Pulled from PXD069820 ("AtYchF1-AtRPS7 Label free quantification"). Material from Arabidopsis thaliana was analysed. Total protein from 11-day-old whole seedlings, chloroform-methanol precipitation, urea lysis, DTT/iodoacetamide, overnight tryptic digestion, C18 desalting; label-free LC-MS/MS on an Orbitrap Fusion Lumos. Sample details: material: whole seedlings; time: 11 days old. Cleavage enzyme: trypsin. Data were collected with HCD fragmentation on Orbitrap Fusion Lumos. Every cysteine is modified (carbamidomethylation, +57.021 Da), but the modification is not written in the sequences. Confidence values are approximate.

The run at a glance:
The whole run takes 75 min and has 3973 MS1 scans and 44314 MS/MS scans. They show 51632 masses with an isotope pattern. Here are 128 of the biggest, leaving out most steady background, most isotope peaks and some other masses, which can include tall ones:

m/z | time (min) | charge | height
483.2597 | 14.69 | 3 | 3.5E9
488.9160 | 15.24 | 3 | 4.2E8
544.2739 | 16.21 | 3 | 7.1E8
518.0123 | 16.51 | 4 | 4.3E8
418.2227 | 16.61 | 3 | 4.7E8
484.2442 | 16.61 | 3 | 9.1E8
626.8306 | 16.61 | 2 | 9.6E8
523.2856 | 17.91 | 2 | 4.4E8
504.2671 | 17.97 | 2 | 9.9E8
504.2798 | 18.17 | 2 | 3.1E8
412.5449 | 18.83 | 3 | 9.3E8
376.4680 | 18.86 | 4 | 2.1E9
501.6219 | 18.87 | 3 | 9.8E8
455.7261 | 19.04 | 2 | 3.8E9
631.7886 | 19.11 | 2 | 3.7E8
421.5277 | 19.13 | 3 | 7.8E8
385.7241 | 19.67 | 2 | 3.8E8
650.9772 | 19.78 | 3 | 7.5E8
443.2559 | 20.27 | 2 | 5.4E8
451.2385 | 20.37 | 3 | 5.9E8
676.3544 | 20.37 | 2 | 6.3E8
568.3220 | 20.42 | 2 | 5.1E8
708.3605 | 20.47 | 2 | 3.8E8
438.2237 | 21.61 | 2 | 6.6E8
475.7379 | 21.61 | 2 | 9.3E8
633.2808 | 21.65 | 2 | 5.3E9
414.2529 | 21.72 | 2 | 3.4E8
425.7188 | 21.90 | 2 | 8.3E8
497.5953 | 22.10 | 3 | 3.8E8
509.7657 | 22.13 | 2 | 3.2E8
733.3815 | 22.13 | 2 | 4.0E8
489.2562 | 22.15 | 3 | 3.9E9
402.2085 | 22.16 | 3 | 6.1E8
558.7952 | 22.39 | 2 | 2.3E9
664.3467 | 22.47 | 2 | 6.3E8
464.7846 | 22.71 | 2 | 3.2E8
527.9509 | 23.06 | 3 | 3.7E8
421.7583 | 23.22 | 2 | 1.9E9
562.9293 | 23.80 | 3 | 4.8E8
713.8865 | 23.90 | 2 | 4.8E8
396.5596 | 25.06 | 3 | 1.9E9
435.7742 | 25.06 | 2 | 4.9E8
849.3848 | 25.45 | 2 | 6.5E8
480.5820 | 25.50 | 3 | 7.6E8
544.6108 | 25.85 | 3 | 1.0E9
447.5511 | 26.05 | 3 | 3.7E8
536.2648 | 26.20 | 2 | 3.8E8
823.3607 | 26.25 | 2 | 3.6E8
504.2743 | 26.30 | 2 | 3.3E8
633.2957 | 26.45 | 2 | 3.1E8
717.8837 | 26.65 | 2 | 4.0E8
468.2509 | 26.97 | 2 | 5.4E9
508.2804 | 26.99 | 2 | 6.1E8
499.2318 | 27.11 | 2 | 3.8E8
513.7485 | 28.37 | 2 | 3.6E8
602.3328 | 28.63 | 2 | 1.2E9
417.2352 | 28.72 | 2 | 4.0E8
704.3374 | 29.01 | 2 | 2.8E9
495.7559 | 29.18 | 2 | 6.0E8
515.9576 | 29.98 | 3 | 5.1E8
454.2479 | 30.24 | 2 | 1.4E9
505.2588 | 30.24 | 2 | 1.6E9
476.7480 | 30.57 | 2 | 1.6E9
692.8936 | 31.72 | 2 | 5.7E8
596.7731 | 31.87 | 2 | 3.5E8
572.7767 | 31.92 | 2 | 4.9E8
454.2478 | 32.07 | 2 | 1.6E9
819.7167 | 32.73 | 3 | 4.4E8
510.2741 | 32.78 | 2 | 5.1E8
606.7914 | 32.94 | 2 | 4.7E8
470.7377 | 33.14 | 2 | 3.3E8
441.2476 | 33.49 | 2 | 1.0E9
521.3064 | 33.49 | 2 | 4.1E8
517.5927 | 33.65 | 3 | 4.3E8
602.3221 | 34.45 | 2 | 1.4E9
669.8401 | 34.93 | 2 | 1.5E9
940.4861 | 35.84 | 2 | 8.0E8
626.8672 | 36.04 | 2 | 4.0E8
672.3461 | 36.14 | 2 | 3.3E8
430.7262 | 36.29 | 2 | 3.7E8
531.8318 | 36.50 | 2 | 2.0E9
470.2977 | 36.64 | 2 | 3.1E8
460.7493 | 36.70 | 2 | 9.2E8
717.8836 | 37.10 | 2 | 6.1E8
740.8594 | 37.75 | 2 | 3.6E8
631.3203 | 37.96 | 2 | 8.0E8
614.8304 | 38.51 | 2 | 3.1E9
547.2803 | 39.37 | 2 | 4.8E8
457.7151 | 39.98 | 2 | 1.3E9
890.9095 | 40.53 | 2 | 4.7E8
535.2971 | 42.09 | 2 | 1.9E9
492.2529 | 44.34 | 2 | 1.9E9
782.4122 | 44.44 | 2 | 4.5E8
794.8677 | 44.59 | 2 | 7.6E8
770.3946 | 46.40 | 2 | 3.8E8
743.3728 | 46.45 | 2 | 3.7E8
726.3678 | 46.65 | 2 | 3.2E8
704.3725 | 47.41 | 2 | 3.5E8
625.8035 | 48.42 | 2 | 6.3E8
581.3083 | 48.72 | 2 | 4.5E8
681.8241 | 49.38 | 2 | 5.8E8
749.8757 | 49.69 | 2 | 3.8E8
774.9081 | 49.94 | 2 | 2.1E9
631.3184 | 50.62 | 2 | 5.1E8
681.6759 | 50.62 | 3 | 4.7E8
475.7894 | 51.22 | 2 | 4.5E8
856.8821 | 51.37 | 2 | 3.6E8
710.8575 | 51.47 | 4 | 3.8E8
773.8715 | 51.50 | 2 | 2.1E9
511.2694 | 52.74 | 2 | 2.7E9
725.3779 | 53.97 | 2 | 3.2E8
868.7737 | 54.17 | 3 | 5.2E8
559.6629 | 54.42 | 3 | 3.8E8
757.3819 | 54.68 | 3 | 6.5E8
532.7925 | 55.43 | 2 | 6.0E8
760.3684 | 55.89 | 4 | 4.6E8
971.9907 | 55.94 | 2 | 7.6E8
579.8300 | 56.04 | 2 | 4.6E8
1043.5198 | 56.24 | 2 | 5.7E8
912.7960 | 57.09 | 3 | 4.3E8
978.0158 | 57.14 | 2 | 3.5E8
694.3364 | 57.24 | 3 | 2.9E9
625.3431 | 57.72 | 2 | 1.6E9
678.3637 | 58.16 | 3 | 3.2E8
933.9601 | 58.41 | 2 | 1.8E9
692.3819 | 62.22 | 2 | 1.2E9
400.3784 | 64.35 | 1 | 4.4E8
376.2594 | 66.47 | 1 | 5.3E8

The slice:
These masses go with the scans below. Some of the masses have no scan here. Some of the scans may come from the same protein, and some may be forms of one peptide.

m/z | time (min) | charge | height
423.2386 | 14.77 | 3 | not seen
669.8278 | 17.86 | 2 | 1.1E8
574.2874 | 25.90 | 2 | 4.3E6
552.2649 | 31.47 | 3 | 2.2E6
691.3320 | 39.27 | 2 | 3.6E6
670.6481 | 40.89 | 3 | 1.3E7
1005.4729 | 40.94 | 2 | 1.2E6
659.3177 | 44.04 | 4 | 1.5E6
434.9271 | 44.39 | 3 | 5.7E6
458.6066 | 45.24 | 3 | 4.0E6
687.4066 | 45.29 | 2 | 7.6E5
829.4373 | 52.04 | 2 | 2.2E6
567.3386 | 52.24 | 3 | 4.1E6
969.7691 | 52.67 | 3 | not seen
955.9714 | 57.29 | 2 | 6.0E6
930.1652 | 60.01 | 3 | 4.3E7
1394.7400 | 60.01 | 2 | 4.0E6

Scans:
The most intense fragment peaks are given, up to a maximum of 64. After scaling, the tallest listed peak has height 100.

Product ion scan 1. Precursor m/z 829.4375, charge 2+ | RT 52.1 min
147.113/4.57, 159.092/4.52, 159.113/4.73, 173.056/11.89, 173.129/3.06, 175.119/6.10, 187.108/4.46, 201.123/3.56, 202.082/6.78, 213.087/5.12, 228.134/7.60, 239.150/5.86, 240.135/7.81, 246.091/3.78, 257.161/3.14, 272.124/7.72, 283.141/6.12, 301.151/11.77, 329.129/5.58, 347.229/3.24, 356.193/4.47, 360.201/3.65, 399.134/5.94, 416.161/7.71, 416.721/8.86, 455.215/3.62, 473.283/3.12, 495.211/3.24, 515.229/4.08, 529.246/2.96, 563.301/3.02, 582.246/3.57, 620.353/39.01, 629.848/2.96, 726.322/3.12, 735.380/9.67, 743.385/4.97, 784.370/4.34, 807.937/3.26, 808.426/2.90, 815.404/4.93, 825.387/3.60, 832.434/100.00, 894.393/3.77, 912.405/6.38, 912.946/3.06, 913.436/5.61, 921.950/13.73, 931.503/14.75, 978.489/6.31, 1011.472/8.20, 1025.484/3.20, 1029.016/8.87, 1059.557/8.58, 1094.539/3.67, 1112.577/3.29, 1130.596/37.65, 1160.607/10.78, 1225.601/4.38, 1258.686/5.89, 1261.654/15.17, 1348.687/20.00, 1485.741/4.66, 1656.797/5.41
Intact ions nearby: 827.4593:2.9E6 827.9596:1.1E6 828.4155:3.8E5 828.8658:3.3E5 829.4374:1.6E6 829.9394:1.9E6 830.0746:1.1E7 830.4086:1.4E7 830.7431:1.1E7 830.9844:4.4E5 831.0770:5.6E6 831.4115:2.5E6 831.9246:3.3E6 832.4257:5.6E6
Annotated peaks: none made
Top hit: no reliable match
Part of the spectrum fits: VSNMTIWGNHSTTQVPDFLNAR [z=3] - y1 175.119, b2 187.108, b3 301.151, y3 360.201, y4 473.283, y5 620.353, y6 735.380, y7 832.434, y8 931.503, y9 1059.557, y10 1160.607, y11 1261.654, y12 1348.687, y13 1485.741

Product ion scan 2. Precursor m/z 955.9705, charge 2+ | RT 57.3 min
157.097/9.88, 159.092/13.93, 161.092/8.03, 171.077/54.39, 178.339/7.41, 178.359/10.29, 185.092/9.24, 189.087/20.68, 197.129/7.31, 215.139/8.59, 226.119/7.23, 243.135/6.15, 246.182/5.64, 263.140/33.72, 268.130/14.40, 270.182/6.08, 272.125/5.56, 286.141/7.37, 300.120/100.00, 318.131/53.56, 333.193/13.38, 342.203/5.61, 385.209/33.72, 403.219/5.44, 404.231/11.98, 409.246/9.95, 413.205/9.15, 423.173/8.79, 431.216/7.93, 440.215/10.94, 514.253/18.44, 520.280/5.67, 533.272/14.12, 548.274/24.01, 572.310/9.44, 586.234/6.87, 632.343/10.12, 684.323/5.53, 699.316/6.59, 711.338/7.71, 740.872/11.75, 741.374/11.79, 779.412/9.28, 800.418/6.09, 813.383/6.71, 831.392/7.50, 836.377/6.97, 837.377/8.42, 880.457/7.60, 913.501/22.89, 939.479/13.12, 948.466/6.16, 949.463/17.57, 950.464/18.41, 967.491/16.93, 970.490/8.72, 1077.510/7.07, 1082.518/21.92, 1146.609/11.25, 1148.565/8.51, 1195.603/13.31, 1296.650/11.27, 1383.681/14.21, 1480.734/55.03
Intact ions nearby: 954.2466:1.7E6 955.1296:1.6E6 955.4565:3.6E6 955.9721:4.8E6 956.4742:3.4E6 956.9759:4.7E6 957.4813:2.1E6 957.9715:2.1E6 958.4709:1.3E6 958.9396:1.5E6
Annotated peaks:
  157.097 internal PS-28
  159.092 W immonium
  161.092 a2
  171.077 b2-18
  185.092 internal PS
  189.087 b2
  197.129 internal TL-18
  215.139 internal TL
  243.135 internal EL
  268.130 internal PST-18
  286.141 internal PST
  300.120 b3-18
  318.131 b3
  333.193 y2
  403.219 a4
  404.231 y3
  413.205 b4-18
  431.216 b4
  514.253 internal PSTLD
  533.272 y4
  632.343 y5
  740.872 y13^2+
  741.374 y13^2+ isotope
  779.412 y6
  880.457 y7
  950.464 y8-17
  967.491 y8
  1082.518 y9
  1195.603 y10
  1296.650 y11
  1383.681 y12
  1480.734 y13
Top hit: STELPSTLDSTFVEAWK
Confidence in the match: near certain, 99%

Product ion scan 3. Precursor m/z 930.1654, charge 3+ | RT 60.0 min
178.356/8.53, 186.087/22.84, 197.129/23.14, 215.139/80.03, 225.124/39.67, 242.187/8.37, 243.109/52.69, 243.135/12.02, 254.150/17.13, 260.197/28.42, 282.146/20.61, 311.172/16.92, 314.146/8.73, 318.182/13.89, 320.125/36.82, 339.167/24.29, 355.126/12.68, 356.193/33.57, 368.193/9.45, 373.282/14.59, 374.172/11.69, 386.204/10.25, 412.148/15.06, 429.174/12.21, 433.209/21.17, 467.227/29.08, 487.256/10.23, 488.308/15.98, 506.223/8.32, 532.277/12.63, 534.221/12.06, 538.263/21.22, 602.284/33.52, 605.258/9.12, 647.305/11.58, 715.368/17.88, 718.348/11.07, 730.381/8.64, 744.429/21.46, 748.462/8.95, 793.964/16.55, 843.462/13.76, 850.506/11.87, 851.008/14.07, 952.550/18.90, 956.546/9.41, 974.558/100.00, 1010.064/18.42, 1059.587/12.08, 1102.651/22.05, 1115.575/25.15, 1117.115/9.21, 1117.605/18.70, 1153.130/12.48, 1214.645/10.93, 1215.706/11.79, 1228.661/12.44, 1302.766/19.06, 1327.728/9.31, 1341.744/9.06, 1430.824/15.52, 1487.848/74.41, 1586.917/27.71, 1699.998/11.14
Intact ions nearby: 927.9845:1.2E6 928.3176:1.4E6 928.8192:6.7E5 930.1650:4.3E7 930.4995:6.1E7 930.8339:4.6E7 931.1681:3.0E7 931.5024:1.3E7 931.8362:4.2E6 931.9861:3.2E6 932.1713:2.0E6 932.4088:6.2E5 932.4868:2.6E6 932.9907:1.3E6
Annotated peaks:
  186.087 internal GQ
  215.139 a2
  225.124 b2-18
  242.187 y2-18
  243.109 internal GGQ
  243.135 b2
  260.197 y2
  282.146 b3-18
  314.146 internal GGQA
  318.182 internal GFL
  320.125 internal DGF
  339.167 b4-18
  356.193 internal LGGQ
  373.282 y3
  374.172 internal PEF
  433.209 internal DGFL
  467.227 b5-18
  487.256 internal PEFI
  488.308 y4
  538.263 b6-18
  602.284 internal PEFID
  715.368 internal PEFIDI
  744.429 y14^2+
  748.462 y6
  793.964 y15^2+
  850.506 y16^2+
  851.008 y16^2+ isotope
  952.550 y18^2+
  956.546 y8-18
  974.558 y8
  1010.064 y19^2+
  1102.651 y9
  1117.115 y21^2+
  1302.766 y11
  1430.824 y13
  1487.848 y14
  1586.917 y15
  1699.998 y16
Top hit: ELGGQADVDGFLVGGASLKPEFIDIIK
Confidence in the match: near certain, 99%

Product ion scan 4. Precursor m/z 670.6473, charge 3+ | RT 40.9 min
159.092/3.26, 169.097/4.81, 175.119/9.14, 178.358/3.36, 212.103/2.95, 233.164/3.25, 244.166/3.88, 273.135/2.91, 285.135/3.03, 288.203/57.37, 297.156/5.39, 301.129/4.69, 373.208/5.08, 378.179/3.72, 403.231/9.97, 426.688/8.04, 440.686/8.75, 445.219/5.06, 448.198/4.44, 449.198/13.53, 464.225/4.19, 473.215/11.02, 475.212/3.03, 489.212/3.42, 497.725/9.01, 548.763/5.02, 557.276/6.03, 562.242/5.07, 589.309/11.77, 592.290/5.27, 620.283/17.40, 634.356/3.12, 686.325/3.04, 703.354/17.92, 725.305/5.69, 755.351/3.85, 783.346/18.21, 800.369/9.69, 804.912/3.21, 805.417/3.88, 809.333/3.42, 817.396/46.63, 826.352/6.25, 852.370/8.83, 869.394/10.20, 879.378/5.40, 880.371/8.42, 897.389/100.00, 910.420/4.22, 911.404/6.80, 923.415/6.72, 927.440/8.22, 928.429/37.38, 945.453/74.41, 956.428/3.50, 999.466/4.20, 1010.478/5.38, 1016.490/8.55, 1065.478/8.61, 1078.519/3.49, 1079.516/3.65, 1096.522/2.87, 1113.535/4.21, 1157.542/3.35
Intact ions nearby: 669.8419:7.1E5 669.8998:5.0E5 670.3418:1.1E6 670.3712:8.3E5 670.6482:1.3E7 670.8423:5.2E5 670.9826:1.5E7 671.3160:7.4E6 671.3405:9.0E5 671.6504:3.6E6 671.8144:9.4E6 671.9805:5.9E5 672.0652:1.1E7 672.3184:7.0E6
Annotated peaks:
  159.092 W immonium
  169.097 internal PA
  175.119 y1
  212.103 internal NP
  273.135 internal YH-28
  285.135 internal HF
  288.203 y2
  297.156 internal PAQ
  301.129 internal YH
  403.231 y3
  440.686 b7-17^2+
  445.219 a4
  448.198 internal YHF
  449.198 b7^2+
  464.225 y7-18^2+
  473.215 b4
  489.212 b8-17^2+
  497.725 b8^2+
  548.763 y9-17^2+
  557.276 y9^2+
  562.242 internal HFYN
  589.309 y4
  592.290 a5
  620.283 b5
  686.325 y5-17
  703.354 y5
  755.351 a6
  783.346 b6
  800.369 y6-17
  817.396 y6
  869.394 a7
  879.378 b7-18
  880.371 b7-17
  897.389 b7
  910.420 y14-18^2+
  927.440 y7-18
  928.429 y7-17
  945.453 y7
  999.466 y8-17
  1016.490 y8
  1065.478 b9
  1096.522 y9-17
  1113.535 y9
Top hit: ATYHFYNPAQNNWDLR
Confidence in the match: near certain, 99%

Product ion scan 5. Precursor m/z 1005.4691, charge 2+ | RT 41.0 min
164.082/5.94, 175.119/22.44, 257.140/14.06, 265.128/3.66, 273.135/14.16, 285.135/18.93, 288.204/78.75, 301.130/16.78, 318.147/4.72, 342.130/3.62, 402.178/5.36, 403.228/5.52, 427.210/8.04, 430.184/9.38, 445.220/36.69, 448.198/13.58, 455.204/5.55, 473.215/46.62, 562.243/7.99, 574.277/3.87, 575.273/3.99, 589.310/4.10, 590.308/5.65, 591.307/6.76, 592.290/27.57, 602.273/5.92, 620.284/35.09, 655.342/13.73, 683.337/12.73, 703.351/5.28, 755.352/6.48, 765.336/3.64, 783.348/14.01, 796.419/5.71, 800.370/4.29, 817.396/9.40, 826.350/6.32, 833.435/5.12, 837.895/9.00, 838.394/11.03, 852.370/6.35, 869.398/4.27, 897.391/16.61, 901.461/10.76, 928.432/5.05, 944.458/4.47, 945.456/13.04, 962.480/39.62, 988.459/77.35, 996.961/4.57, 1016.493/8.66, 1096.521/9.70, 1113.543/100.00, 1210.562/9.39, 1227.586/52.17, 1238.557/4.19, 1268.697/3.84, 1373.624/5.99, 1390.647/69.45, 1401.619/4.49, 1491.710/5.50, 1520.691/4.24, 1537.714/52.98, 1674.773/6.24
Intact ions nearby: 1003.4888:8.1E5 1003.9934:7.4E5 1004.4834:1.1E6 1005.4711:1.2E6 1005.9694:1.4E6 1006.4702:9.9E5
The same neutral mass as scan 4, in a different charge state and at about the same time. Shared peaks include that scan's y2, y3, y4, y5, y6, y7, y8 and y9.
Annotated peaks:
  175.119 y1
  257.140 internal HF-28
  273.135 internal YH-28
  285.135 internal HF
  288.204 y2
  301.130 internal YH
  318.147 b3-18
  402.178 internal TYH
  403.228 y3
  445.220 a4
  448.198 internal YHF
  455.204 b4-18
  473.215 b4
  562.243 internal HFYN
  589.310 y4
  592.290 a5
  602.273 b5-18
  620.284 b5
  703.351 y5
  755.352 a6
  765.336 b6-18
  783.348 b6
  800.370 y6-17
  817.396 y6
  837.895 y13^2+
  838.394 y13^2+ isotope
  869.398 a7
  897.391 b7
  928.432 y7-17
  945.456 y7
  996.961 precursor-17^2+
  1016.493 y8
  1096.521 y9-17
  1113.543 y9
  1210.562 y10-17
  1227.586 y10
  1373.624 y11-17
  1390.647 y11
  1520.691 y12-17
  1537.714 y12
  1674.773 y13
Top hit: ATYHFYNPAQNNWDLR
Confidence in the match: near certain, 99%

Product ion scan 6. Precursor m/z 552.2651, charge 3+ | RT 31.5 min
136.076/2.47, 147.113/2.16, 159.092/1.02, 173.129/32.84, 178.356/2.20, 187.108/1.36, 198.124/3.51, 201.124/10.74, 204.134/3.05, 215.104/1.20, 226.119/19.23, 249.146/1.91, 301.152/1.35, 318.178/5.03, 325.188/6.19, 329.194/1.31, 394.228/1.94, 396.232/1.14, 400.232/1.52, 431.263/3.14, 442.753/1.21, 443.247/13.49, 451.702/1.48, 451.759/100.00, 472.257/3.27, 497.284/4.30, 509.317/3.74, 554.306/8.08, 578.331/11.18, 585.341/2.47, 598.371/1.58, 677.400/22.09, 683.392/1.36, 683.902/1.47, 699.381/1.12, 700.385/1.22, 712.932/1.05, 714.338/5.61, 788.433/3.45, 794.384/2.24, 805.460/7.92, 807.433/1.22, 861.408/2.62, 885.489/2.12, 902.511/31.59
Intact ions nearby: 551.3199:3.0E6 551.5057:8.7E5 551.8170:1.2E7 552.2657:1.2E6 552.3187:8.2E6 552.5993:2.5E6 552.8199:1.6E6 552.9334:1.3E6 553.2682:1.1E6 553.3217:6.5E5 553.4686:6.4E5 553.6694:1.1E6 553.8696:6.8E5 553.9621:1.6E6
Annotated peaks:
  136.076 Y immonium
  159.092 W immonium
  198.124 b2-18
  249.146 y5^2+
  329.194 y3
  400.232 y4
  497.284 y5
  554.306 y6
  714.338 y7
  794.384 b7
  861.408 y8
Top hit: SKYGWTAFCGPAGPR
Confidence in the match: very likely, 90%
Likely co-fragmented peptide: TVPQVFINGK [z=2] - y1 147.113, b2 201.124, y2 204.134, y3 318.178, y4 431.263, y5 578.331, y6 677.400, y7 805.460, y8 902.511

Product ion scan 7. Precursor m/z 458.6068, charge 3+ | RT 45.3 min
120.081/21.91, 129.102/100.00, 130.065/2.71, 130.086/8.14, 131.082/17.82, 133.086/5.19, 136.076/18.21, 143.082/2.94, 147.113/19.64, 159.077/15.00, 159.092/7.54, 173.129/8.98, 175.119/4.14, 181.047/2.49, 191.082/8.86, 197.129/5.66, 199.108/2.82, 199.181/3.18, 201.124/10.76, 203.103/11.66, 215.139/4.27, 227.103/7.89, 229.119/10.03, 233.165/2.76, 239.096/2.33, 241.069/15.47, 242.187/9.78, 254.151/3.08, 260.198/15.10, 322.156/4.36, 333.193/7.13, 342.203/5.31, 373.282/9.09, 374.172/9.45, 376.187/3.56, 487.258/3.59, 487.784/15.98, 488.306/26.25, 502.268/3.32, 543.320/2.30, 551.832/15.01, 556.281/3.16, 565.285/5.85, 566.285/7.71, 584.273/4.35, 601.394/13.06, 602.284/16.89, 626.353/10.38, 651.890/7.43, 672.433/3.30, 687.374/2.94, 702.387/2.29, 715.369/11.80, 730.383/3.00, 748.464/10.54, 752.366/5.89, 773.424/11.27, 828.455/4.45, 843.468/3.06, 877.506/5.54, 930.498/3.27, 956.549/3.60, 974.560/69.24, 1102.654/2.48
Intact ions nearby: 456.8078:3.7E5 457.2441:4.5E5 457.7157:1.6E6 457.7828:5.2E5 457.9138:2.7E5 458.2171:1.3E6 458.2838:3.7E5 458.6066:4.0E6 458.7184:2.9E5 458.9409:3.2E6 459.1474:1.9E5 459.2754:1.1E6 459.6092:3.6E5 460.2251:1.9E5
Against scan 3, the neutral mass is about 1414.68 Da lighter. The peaks in common include scan 3's y2, y3, y4, y6, y8 and y9.
Annotated peaks:
  120.081 F immonium
  129.102 y1-18
  130.086 y1-17
  131.082 a2
  147.113 y1
  159.077 b2
  173.129 internal SL-28
  199.108 internal PE-28
  201.124 internal SL
  227.103 internal PE
  229.119 internal ID
  242.187 y2-18
  254.151 b3-18
  260.198 y2
  342.203 internal IDI
  373.282 y3
  374.172 internal PEF
  376.187 internal FID
  487.258 internal PEFI
  487.784 y8^2+
  488.306 y4
  502.268 internal KPEF
  543.320 y9-17^2+
  551.832 y9^2+
  601.394 y5
  602.284 internal PEFID
  626.353 b6
  651.890 y11^2+
  715.369 internal PEFIDI
  748.464 y6
  773.424 b7
  877.506 y7
  956.549 y8-18
  974.560 y8
  1102.654 y9
Top hit: ASLKPEFIDIIK
Confidence in the match: near certain, 99%

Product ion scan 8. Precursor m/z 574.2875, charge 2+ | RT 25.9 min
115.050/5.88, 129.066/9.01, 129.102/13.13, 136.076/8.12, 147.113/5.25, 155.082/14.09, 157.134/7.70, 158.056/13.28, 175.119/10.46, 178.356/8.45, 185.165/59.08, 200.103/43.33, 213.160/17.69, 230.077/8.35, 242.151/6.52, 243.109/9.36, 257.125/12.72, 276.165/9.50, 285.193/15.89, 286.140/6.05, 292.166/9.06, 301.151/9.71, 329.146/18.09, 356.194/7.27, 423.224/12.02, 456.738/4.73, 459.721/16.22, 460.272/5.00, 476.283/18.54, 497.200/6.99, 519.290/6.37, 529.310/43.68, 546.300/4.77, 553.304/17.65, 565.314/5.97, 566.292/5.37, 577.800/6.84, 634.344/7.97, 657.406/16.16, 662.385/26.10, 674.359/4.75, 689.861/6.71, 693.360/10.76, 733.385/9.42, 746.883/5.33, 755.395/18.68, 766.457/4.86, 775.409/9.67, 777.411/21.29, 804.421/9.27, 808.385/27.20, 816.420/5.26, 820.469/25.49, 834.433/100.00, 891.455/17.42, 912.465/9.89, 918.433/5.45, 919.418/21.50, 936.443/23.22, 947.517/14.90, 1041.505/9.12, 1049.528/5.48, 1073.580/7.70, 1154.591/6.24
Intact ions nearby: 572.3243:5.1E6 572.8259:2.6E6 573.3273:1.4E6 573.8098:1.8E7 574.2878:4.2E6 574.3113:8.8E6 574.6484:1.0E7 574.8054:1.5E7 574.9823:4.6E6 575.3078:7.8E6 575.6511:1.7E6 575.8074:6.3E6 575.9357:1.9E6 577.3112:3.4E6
Annotated peaks:
  158.056 b1
  175.119 y1
  257.125 b2
  276.165 y2
  519.290 y5
  733.385 y7
  804.421 y8
  891.455 y9
Top hit: [Carbamyl]-NVSADVAATTR
Confidence in the match: long shot, 35%

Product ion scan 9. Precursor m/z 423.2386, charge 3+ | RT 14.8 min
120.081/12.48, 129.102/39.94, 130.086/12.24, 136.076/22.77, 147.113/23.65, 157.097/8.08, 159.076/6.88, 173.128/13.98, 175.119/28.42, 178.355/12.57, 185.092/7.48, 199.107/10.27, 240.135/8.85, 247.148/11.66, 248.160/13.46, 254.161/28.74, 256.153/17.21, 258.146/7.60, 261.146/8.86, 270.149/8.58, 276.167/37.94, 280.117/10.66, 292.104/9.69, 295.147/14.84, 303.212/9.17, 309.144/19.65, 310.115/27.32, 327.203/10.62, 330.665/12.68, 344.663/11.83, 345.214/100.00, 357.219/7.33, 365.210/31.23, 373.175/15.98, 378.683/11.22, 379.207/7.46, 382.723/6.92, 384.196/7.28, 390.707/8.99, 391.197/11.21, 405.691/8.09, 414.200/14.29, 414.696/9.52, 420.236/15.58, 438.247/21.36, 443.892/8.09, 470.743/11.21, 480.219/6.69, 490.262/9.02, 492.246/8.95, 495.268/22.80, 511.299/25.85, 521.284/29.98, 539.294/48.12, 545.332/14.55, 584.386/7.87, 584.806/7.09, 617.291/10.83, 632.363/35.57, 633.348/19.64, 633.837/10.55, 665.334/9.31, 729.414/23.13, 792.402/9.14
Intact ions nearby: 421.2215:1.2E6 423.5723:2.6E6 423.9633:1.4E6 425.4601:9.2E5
Annotated peaks:
  129.102 y1-18
  130.086 y1-17
  147.113 y1
  157.097 internal PS-28
  185.092 internal PS
  199.107 internal TP
  248.160 y2
  254.161 b2
  261.146 b5-18^2+
  270.149 b5^2+
  327.203 y3-18
  345.214 y3
  365.210 y7^2+
  373.175 internal STPS
  420.236 b4-18
  438.247 b4
  511.299 a5
  521.284 b5-18
  539.294 b5
  545.332 y5
  632.363 y6
  729.414 y7
  792.402 b8-18
Top hit: PRPSTPSSIPTK
Confidence in the match: near certain, 99%

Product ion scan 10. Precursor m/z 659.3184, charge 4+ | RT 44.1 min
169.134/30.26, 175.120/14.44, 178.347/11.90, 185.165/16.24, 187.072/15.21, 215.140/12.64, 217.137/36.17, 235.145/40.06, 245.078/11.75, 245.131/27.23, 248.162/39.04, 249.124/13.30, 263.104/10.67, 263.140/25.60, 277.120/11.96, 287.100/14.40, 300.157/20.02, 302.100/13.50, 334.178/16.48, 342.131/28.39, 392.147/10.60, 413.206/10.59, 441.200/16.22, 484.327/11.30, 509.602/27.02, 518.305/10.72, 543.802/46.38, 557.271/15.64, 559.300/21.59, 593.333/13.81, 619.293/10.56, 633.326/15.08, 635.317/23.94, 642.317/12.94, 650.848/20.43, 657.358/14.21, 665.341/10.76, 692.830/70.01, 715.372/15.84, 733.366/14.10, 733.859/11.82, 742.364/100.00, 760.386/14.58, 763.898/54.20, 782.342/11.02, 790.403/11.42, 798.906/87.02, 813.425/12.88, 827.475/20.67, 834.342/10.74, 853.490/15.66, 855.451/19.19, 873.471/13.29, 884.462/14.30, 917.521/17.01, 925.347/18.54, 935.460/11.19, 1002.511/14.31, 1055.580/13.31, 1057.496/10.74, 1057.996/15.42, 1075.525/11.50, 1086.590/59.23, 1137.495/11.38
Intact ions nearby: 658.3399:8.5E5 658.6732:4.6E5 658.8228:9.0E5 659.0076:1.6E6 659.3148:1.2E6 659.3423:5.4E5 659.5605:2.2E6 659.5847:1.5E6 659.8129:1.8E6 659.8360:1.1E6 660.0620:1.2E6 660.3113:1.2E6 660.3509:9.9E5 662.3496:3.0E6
Annotated peaks: none made
Top hit: unknown

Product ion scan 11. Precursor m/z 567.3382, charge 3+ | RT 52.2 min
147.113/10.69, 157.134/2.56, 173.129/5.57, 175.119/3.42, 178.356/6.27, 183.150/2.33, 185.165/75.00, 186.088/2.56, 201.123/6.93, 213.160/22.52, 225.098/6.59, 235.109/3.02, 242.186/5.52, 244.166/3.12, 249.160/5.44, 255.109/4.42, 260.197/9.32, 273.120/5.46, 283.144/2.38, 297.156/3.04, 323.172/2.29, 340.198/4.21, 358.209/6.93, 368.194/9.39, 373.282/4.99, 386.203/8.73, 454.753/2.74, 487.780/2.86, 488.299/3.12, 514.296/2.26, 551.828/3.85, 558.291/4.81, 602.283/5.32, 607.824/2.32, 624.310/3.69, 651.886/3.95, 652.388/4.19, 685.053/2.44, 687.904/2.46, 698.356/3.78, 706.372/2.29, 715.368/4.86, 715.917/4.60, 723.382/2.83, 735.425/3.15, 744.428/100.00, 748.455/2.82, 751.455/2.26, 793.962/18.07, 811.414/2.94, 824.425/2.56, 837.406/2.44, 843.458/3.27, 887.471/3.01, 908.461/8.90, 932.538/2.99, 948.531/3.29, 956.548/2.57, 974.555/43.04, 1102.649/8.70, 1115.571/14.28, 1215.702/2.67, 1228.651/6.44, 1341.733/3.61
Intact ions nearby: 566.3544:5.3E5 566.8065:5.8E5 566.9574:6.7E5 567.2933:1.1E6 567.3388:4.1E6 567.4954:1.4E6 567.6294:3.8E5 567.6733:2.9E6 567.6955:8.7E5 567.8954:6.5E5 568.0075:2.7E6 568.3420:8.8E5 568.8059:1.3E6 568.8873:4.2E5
Relative to scan 7, this peptide measures about 326.19 Da heavier. The peaks in common include scan 7's y2, y3, y6, y8, y8^2+, y9, y9^2+ and y11^2+.
Annotated peaks:
  147.113 y1
  173.129 internal SL-28
  185.165 a2
  186.088 internal GGA
  201.123 internal SL
  213.160 b2
  242.186 a3
  260.197 y2
  273.120 internal GGAS
  373.282 y3
  487.780 y8^2+
  551.828 y9^2+
  602.283 internal PEFID
  651.886 y11^2+
  652.388 y11^2+ isotope
  715.368 internal PEFIDI
  715.917 y13^2+
  735.425 y14-18^2+
  744.428 y14^2+
  748.455 y6
  793.962 y15^2+
  956.548 y8-18
  974.555 y8
  1102.649 y9
Top hit: LVGGASLKPEFIDIIK
Confidence in the match: near certain, 99%

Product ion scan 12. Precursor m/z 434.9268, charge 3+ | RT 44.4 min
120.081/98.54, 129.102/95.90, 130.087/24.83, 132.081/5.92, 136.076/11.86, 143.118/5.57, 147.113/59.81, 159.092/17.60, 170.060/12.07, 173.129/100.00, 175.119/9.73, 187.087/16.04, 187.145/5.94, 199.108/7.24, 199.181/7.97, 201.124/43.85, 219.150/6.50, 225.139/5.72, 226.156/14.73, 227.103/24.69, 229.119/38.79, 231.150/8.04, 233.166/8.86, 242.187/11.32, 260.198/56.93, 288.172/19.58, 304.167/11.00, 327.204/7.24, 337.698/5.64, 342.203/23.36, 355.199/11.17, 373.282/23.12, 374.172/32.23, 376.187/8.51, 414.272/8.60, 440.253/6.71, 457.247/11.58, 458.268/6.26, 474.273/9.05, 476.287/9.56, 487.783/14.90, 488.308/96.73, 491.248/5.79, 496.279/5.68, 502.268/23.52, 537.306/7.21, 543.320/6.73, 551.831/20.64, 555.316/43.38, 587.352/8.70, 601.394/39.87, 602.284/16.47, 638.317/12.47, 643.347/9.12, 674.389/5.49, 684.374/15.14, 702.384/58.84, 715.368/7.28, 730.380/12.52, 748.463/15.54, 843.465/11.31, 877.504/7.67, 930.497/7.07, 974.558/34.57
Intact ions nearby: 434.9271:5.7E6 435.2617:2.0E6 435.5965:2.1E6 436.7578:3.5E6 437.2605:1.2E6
Relative to scan 7, this peptide measures about 71.04 Da lighter. Recurring here: that scan's y3, y4, y5, y6, y7, y8, y8^2+ and y9^2+. Moved by the same mass: scan 7's b6 to 555.316 (b5 here), b7 to 702.384 (b6 here).
Annotated peaks:
  120.081 F immonium
  129.102 y1-18
  130.087 y1-17
  147.113 y1
  173.129 a2
  187.145 y3^2+
  199.108 internal PE-28
  201.124 b2
  226.156 internal KP
  227.103 internal PE
  229.119 internal ID
  242.187 y2-18
  260.198 y2
  342.203 internal IDI
  355.199 internal KPE
  373.282 y3
  374.172 internal PEF
  376.187 internal FID
  487.783 y8^2+
  488.308 y4
  502.268 internal KPEF
  537.306 b5-18
  543.320 y9-17^2+
  551.831 y9^2+
  555.316 b5
  601.394 y5
  602.284 internal PEFID
  674.389 a6
  684.374 b6-18
  702.384 b6
  715.368 internal PEFIDI
  748.463 y6
  877.504 y7
  930.497 b8
  974.558 y8
Top hit: SLKPEFIDIIK
Confidence in the match: near certain, 99%

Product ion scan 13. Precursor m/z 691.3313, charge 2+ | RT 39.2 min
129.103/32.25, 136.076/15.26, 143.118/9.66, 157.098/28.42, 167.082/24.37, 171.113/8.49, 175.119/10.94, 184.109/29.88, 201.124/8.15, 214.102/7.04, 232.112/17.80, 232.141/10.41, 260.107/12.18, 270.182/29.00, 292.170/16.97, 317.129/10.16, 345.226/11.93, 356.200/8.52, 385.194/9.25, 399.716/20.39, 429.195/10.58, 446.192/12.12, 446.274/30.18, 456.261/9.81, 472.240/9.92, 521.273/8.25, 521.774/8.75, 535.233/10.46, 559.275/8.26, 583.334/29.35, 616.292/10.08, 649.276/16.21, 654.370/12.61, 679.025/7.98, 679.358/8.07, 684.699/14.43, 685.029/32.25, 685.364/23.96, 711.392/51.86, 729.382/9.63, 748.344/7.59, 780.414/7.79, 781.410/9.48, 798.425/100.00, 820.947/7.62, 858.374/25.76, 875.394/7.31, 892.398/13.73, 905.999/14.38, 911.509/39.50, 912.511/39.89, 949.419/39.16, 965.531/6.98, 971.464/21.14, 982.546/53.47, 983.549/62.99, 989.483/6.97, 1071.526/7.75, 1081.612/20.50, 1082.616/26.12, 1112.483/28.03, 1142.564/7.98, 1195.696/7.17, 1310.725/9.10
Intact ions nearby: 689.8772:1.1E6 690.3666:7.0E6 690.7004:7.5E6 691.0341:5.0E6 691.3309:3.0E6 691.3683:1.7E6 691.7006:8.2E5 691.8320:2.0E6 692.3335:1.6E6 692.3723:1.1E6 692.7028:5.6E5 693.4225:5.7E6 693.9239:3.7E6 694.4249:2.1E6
Annotated peaks:
  129.103 a1
  136.076 Y immonium
  157.098 b1
  270.182 b2
  535.233 y5
  649.276 y6
  748.344 y7
  892.398 y9
  949.419 y10
  1112.483 y11
Top hit: [Carbamyl]-IIYGGSVNGGNCK
Confidence in the match: very likely, 85%

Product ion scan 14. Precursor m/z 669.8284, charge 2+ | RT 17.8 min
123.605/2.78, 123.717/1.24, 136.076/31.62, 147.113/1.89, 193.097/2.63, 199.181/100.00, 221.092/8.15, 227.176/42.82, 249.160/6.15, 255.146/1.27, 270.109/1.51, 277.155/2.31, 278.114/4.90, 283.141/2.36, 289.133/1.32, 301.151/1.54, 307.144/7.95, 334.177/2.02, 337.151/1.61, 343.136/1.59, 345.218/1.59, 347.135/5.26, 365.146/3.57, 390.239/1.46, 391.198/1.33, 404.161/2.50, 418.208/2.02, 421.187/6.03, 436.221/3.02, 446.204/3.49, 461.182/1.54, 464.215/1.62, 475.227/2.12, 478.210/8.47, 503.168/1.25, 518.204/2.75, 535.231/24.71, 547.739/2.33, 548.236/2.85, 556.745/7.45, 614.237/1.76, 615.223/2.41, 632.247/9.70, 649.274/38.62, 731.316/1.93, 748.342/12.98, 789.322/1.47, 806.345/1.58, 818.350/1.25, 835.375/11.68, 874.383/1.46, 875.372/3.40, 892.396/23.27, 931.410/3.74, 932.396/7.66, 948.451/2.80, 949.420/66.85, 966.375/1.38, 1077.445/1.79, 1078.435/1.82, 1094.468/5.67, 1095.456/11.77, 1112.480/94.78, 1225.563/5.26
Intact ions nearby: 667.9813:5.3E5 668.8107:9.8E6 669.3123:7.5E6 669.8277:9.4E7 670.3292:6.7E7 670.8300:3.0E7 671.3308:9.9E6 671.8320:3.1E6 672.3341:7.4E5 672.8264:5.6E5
Against scan 13, this peptide measures about 43.01 Da lighter. The peaks in common include that scan's y5, y6, y7, y9, y10 and y11. Shifted by that mass: scan 13's b2 to 227.176.
Annotated peaks:
  136.076 Y immonium
  147.113 y1
  193.097 internal YG-28
  199.181 a2
  221.092 internal YG
  227.176 b2
  249.160 internal IY-28
  277.155 internal IY
  278.114 internal YGG
  283.141 internal SVN-18
  289.133 y2-18
  301.151 internal SVN
  307.144 y2
  334.177 internal IYG
  343.136 internal NGGN
  365.146 internal YGGS
  390.239 b3
  391.198 internal IYGG
  404.161 y3-17
  421.187 y3
  461.182 y4-17
  478.210 y4
  518.204 y5-17
  535.231 y5
  547.739 y11-18^2+
  548.236 y11-17^2+
  556.745 y11^2+
  632.247 y6-17
  649.274 y6
  731.316 y7-17
  748.342 y7
  818.350 y8-17
  835.375 y8
  874.383 y9-18
  875.372 y9-17
  892.396 y9
  931.410 y10-18
  932.396 y10-17
  949.420 y10
  1094.468 y11-18
  1095.456 y11-17
  1112.480 y11
  1225.563 y12
Top hit: IIYGGSVNGGNCK
Confidence in the match: near certain, 99%

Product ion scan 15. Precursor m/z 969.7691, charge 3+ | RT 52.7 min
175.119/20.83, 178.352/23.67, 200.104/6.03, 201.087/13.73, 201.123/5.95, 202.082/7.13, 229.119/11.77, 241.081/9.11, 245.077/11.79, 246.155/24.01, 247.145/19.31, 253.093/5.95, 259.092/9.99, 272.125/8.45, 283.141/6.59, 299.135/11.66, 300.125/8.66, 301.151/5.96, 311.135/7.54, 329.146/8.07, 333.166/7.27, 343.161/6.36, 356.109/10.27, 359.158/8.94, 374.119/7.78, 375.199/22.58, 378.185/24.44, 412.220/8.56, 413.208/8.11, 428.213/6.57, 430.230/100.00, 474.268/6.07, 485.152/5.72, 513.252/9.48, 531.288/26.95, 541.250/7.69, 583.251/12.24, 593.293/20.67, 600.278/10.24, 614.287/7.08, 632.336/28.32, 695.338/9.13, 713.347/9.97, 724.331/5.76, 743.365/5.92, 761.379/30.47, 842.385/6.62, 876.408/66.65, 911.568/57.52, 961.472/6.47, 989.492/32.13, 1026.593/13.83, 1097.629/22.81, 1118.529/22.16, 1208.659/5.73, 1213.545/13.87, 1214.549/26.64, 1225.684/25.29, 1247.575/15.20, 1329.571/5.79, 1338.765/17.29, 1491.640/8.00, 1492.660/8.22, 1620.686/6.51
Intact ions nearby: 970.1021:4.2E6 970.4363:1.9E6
Annotated peaks:
  175.119 y1
  201.087 b2
  246.155 y2
  272.125 b3
  311.135 internal EAQ-18
  329.146 internal EAQ
  356.109 internal EED-18
  359.158 b4
  374.119 internal EED
  375.199 y3
  428.213 internal VEAQ
  474.268 y4
  531.288 y5
  632.336 y6
  713.347 b8-18
  743.365 y7-18
  761.379 y7
  842.385 b9-18
  876.408 y8
  989.492 y9
  1118.529 y10
  1247.575 y11
  1491.640 y13
  1620.686 y14
Top hit: AEASTATVEAQVEEDEEEIDETGVEAR
Confidence in the match: near certain, 99%

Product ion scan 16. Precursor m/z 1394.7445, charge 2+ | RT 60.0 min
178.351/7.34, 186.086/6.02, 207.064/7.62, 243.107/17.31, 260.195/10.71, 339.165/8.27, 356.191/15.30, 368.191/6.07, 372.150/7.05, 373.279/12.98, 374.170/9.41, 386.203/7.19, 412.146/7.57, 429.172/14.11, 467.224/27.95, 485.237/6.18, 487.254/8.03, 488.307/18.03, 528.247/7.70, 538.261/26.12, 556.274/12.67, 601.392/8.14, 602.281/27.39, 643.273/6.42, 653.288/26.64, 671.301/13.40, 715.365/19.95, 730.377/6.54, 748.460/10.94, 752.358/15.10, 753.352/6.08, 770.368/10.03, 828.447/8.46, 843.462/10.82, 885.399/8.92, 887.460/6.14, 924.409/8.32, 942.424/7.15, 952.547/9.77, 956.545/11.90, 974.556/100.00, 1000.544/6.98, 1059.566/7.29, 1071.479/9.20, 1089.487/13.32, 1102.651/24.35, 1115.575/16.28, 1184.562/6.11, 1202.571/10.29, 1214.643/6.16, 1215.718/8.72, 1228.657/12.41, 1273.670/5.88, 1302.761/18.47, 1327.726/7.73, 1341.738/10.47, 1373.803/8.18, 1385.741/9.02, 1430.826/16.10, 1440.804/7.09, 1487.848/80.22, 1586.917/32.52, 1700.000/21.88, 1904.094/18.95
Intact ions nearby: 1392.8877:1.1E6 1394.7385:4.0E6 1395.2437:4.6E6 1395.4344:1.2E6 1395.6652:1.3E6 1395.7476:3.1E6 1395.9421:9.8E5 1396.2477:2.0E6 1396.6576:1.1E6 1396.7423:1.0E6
Same neutral mass as scan 3, at another charge and at about the same time. The peaks in common include scan 3's y8, y9, y11, y13, y14, y15, y16 and y18^2+.
Annotated peaks:
  186.086 internal GQ
  243.107 internal GGQ
  260.195 y2
  339.165 b4-18
  356.191 internal LGGQ
  372.150 internal GQAD
  373.279 y3
  374.170 internal PEF
  467.224 b5-18
  485.237 b5
  487.254 internal PEFI
  488.307 y4
  538.261 b6-18
  556.274 b6
  601.392 y5
  602.281 internal PEFID
  653.288 b7-18
  671.301 b7
  715.365 internal PEFIDI
  748.460 y6
  752.358 b8-18
  753.352 b8-17
  770.368 b8
  885.399 b9
  924.409 b10-18
  942.424 b10
  952.547 y18^2+
  956.545 y8-18
  974.556 y8
  1071.479 b11-18
  1089.487 b11
  1102.651 y9
  1184.562 b12-18
  1202.571 b12
  1273.670 y25^2+
  1302.761 y11
  1373.803 y12
  1385.741 precursor-18^2+
  1430.826 y13
  1487.848 y14
  1586.917 y15
  1700.000 y16
  1904.094 y18
Top hit: ELGGQADVDGFLVGGASLKPEFIDIIK
Confidence in the match: near certain, 99%

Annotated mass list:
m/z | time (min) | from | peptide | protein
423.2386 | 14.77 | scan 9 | PRPSTPSSIPTK | At5g47030
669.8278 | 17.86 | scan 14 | IIYGGSVNGGNCK | CTIMC
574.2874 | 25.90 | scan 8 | [Carbamyl]-NVSADVAATTR (only a guess) | CTIMC, if the peptide is right
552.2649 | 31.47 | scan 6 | SKYGWTAFCGPAGPR | HEL
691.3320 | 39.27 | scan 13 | [Carbamyl]-IIYGGSVNGGNCK | CTIMC
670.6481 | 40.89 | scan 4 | ATYHFYNPAQNNWDLR | HEL
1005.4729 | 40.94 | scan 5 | ATYHFYNPAQNNWDLR | HEL
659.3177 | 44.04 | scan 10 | unknown | -
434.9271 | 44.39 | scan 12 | SLKPEFIDIIK | CTIMC
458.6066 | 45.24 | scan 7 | ASLKPEFIDIIK | CTIMC
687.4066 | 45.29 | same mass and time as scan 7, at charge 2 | ASLKPEFIDIIK | CTIMC
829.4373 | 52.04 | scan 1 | unknown | -
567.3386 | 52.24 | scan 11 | LVGGASLKPEFIDIIK | CTIMC
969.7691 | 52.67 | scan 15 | AEASTATVEAQVEEDEEEIDETGVEAR | At3g49470
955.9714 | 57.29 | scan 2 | STELPSTLDSTFVEAWK | At5g47030
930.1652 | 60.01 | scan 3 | ELGGQADVDGFLVGGASLKPEFIDIIK | CTIMC
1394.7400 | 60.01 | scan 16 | ELGGQADVDGFLVGGASLKPEFIDIIK | CTIMC

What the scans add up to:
- Scans 2 and 9: 2 peptides of ATP synthase subunit delta', mitochondrial (At5g47030, Q96252). These scans cover residues 27-43 and 61-72 of its 203 residues.
- Scans 3, 7, 11, 12, 13, 14 and 16: 5 peptides of Triosephosphate isomerase, cytosolic (CTIMC, P48491). These scans cover residues 207-246 of its 254 residues. Scan 8 may belong here too.
- Scans 4, 5 and 6: 2 peptides of Hevein-like preproprotein (HEL, P43082). These scans cover residues 79-94 and 113-127 of its 212 residues.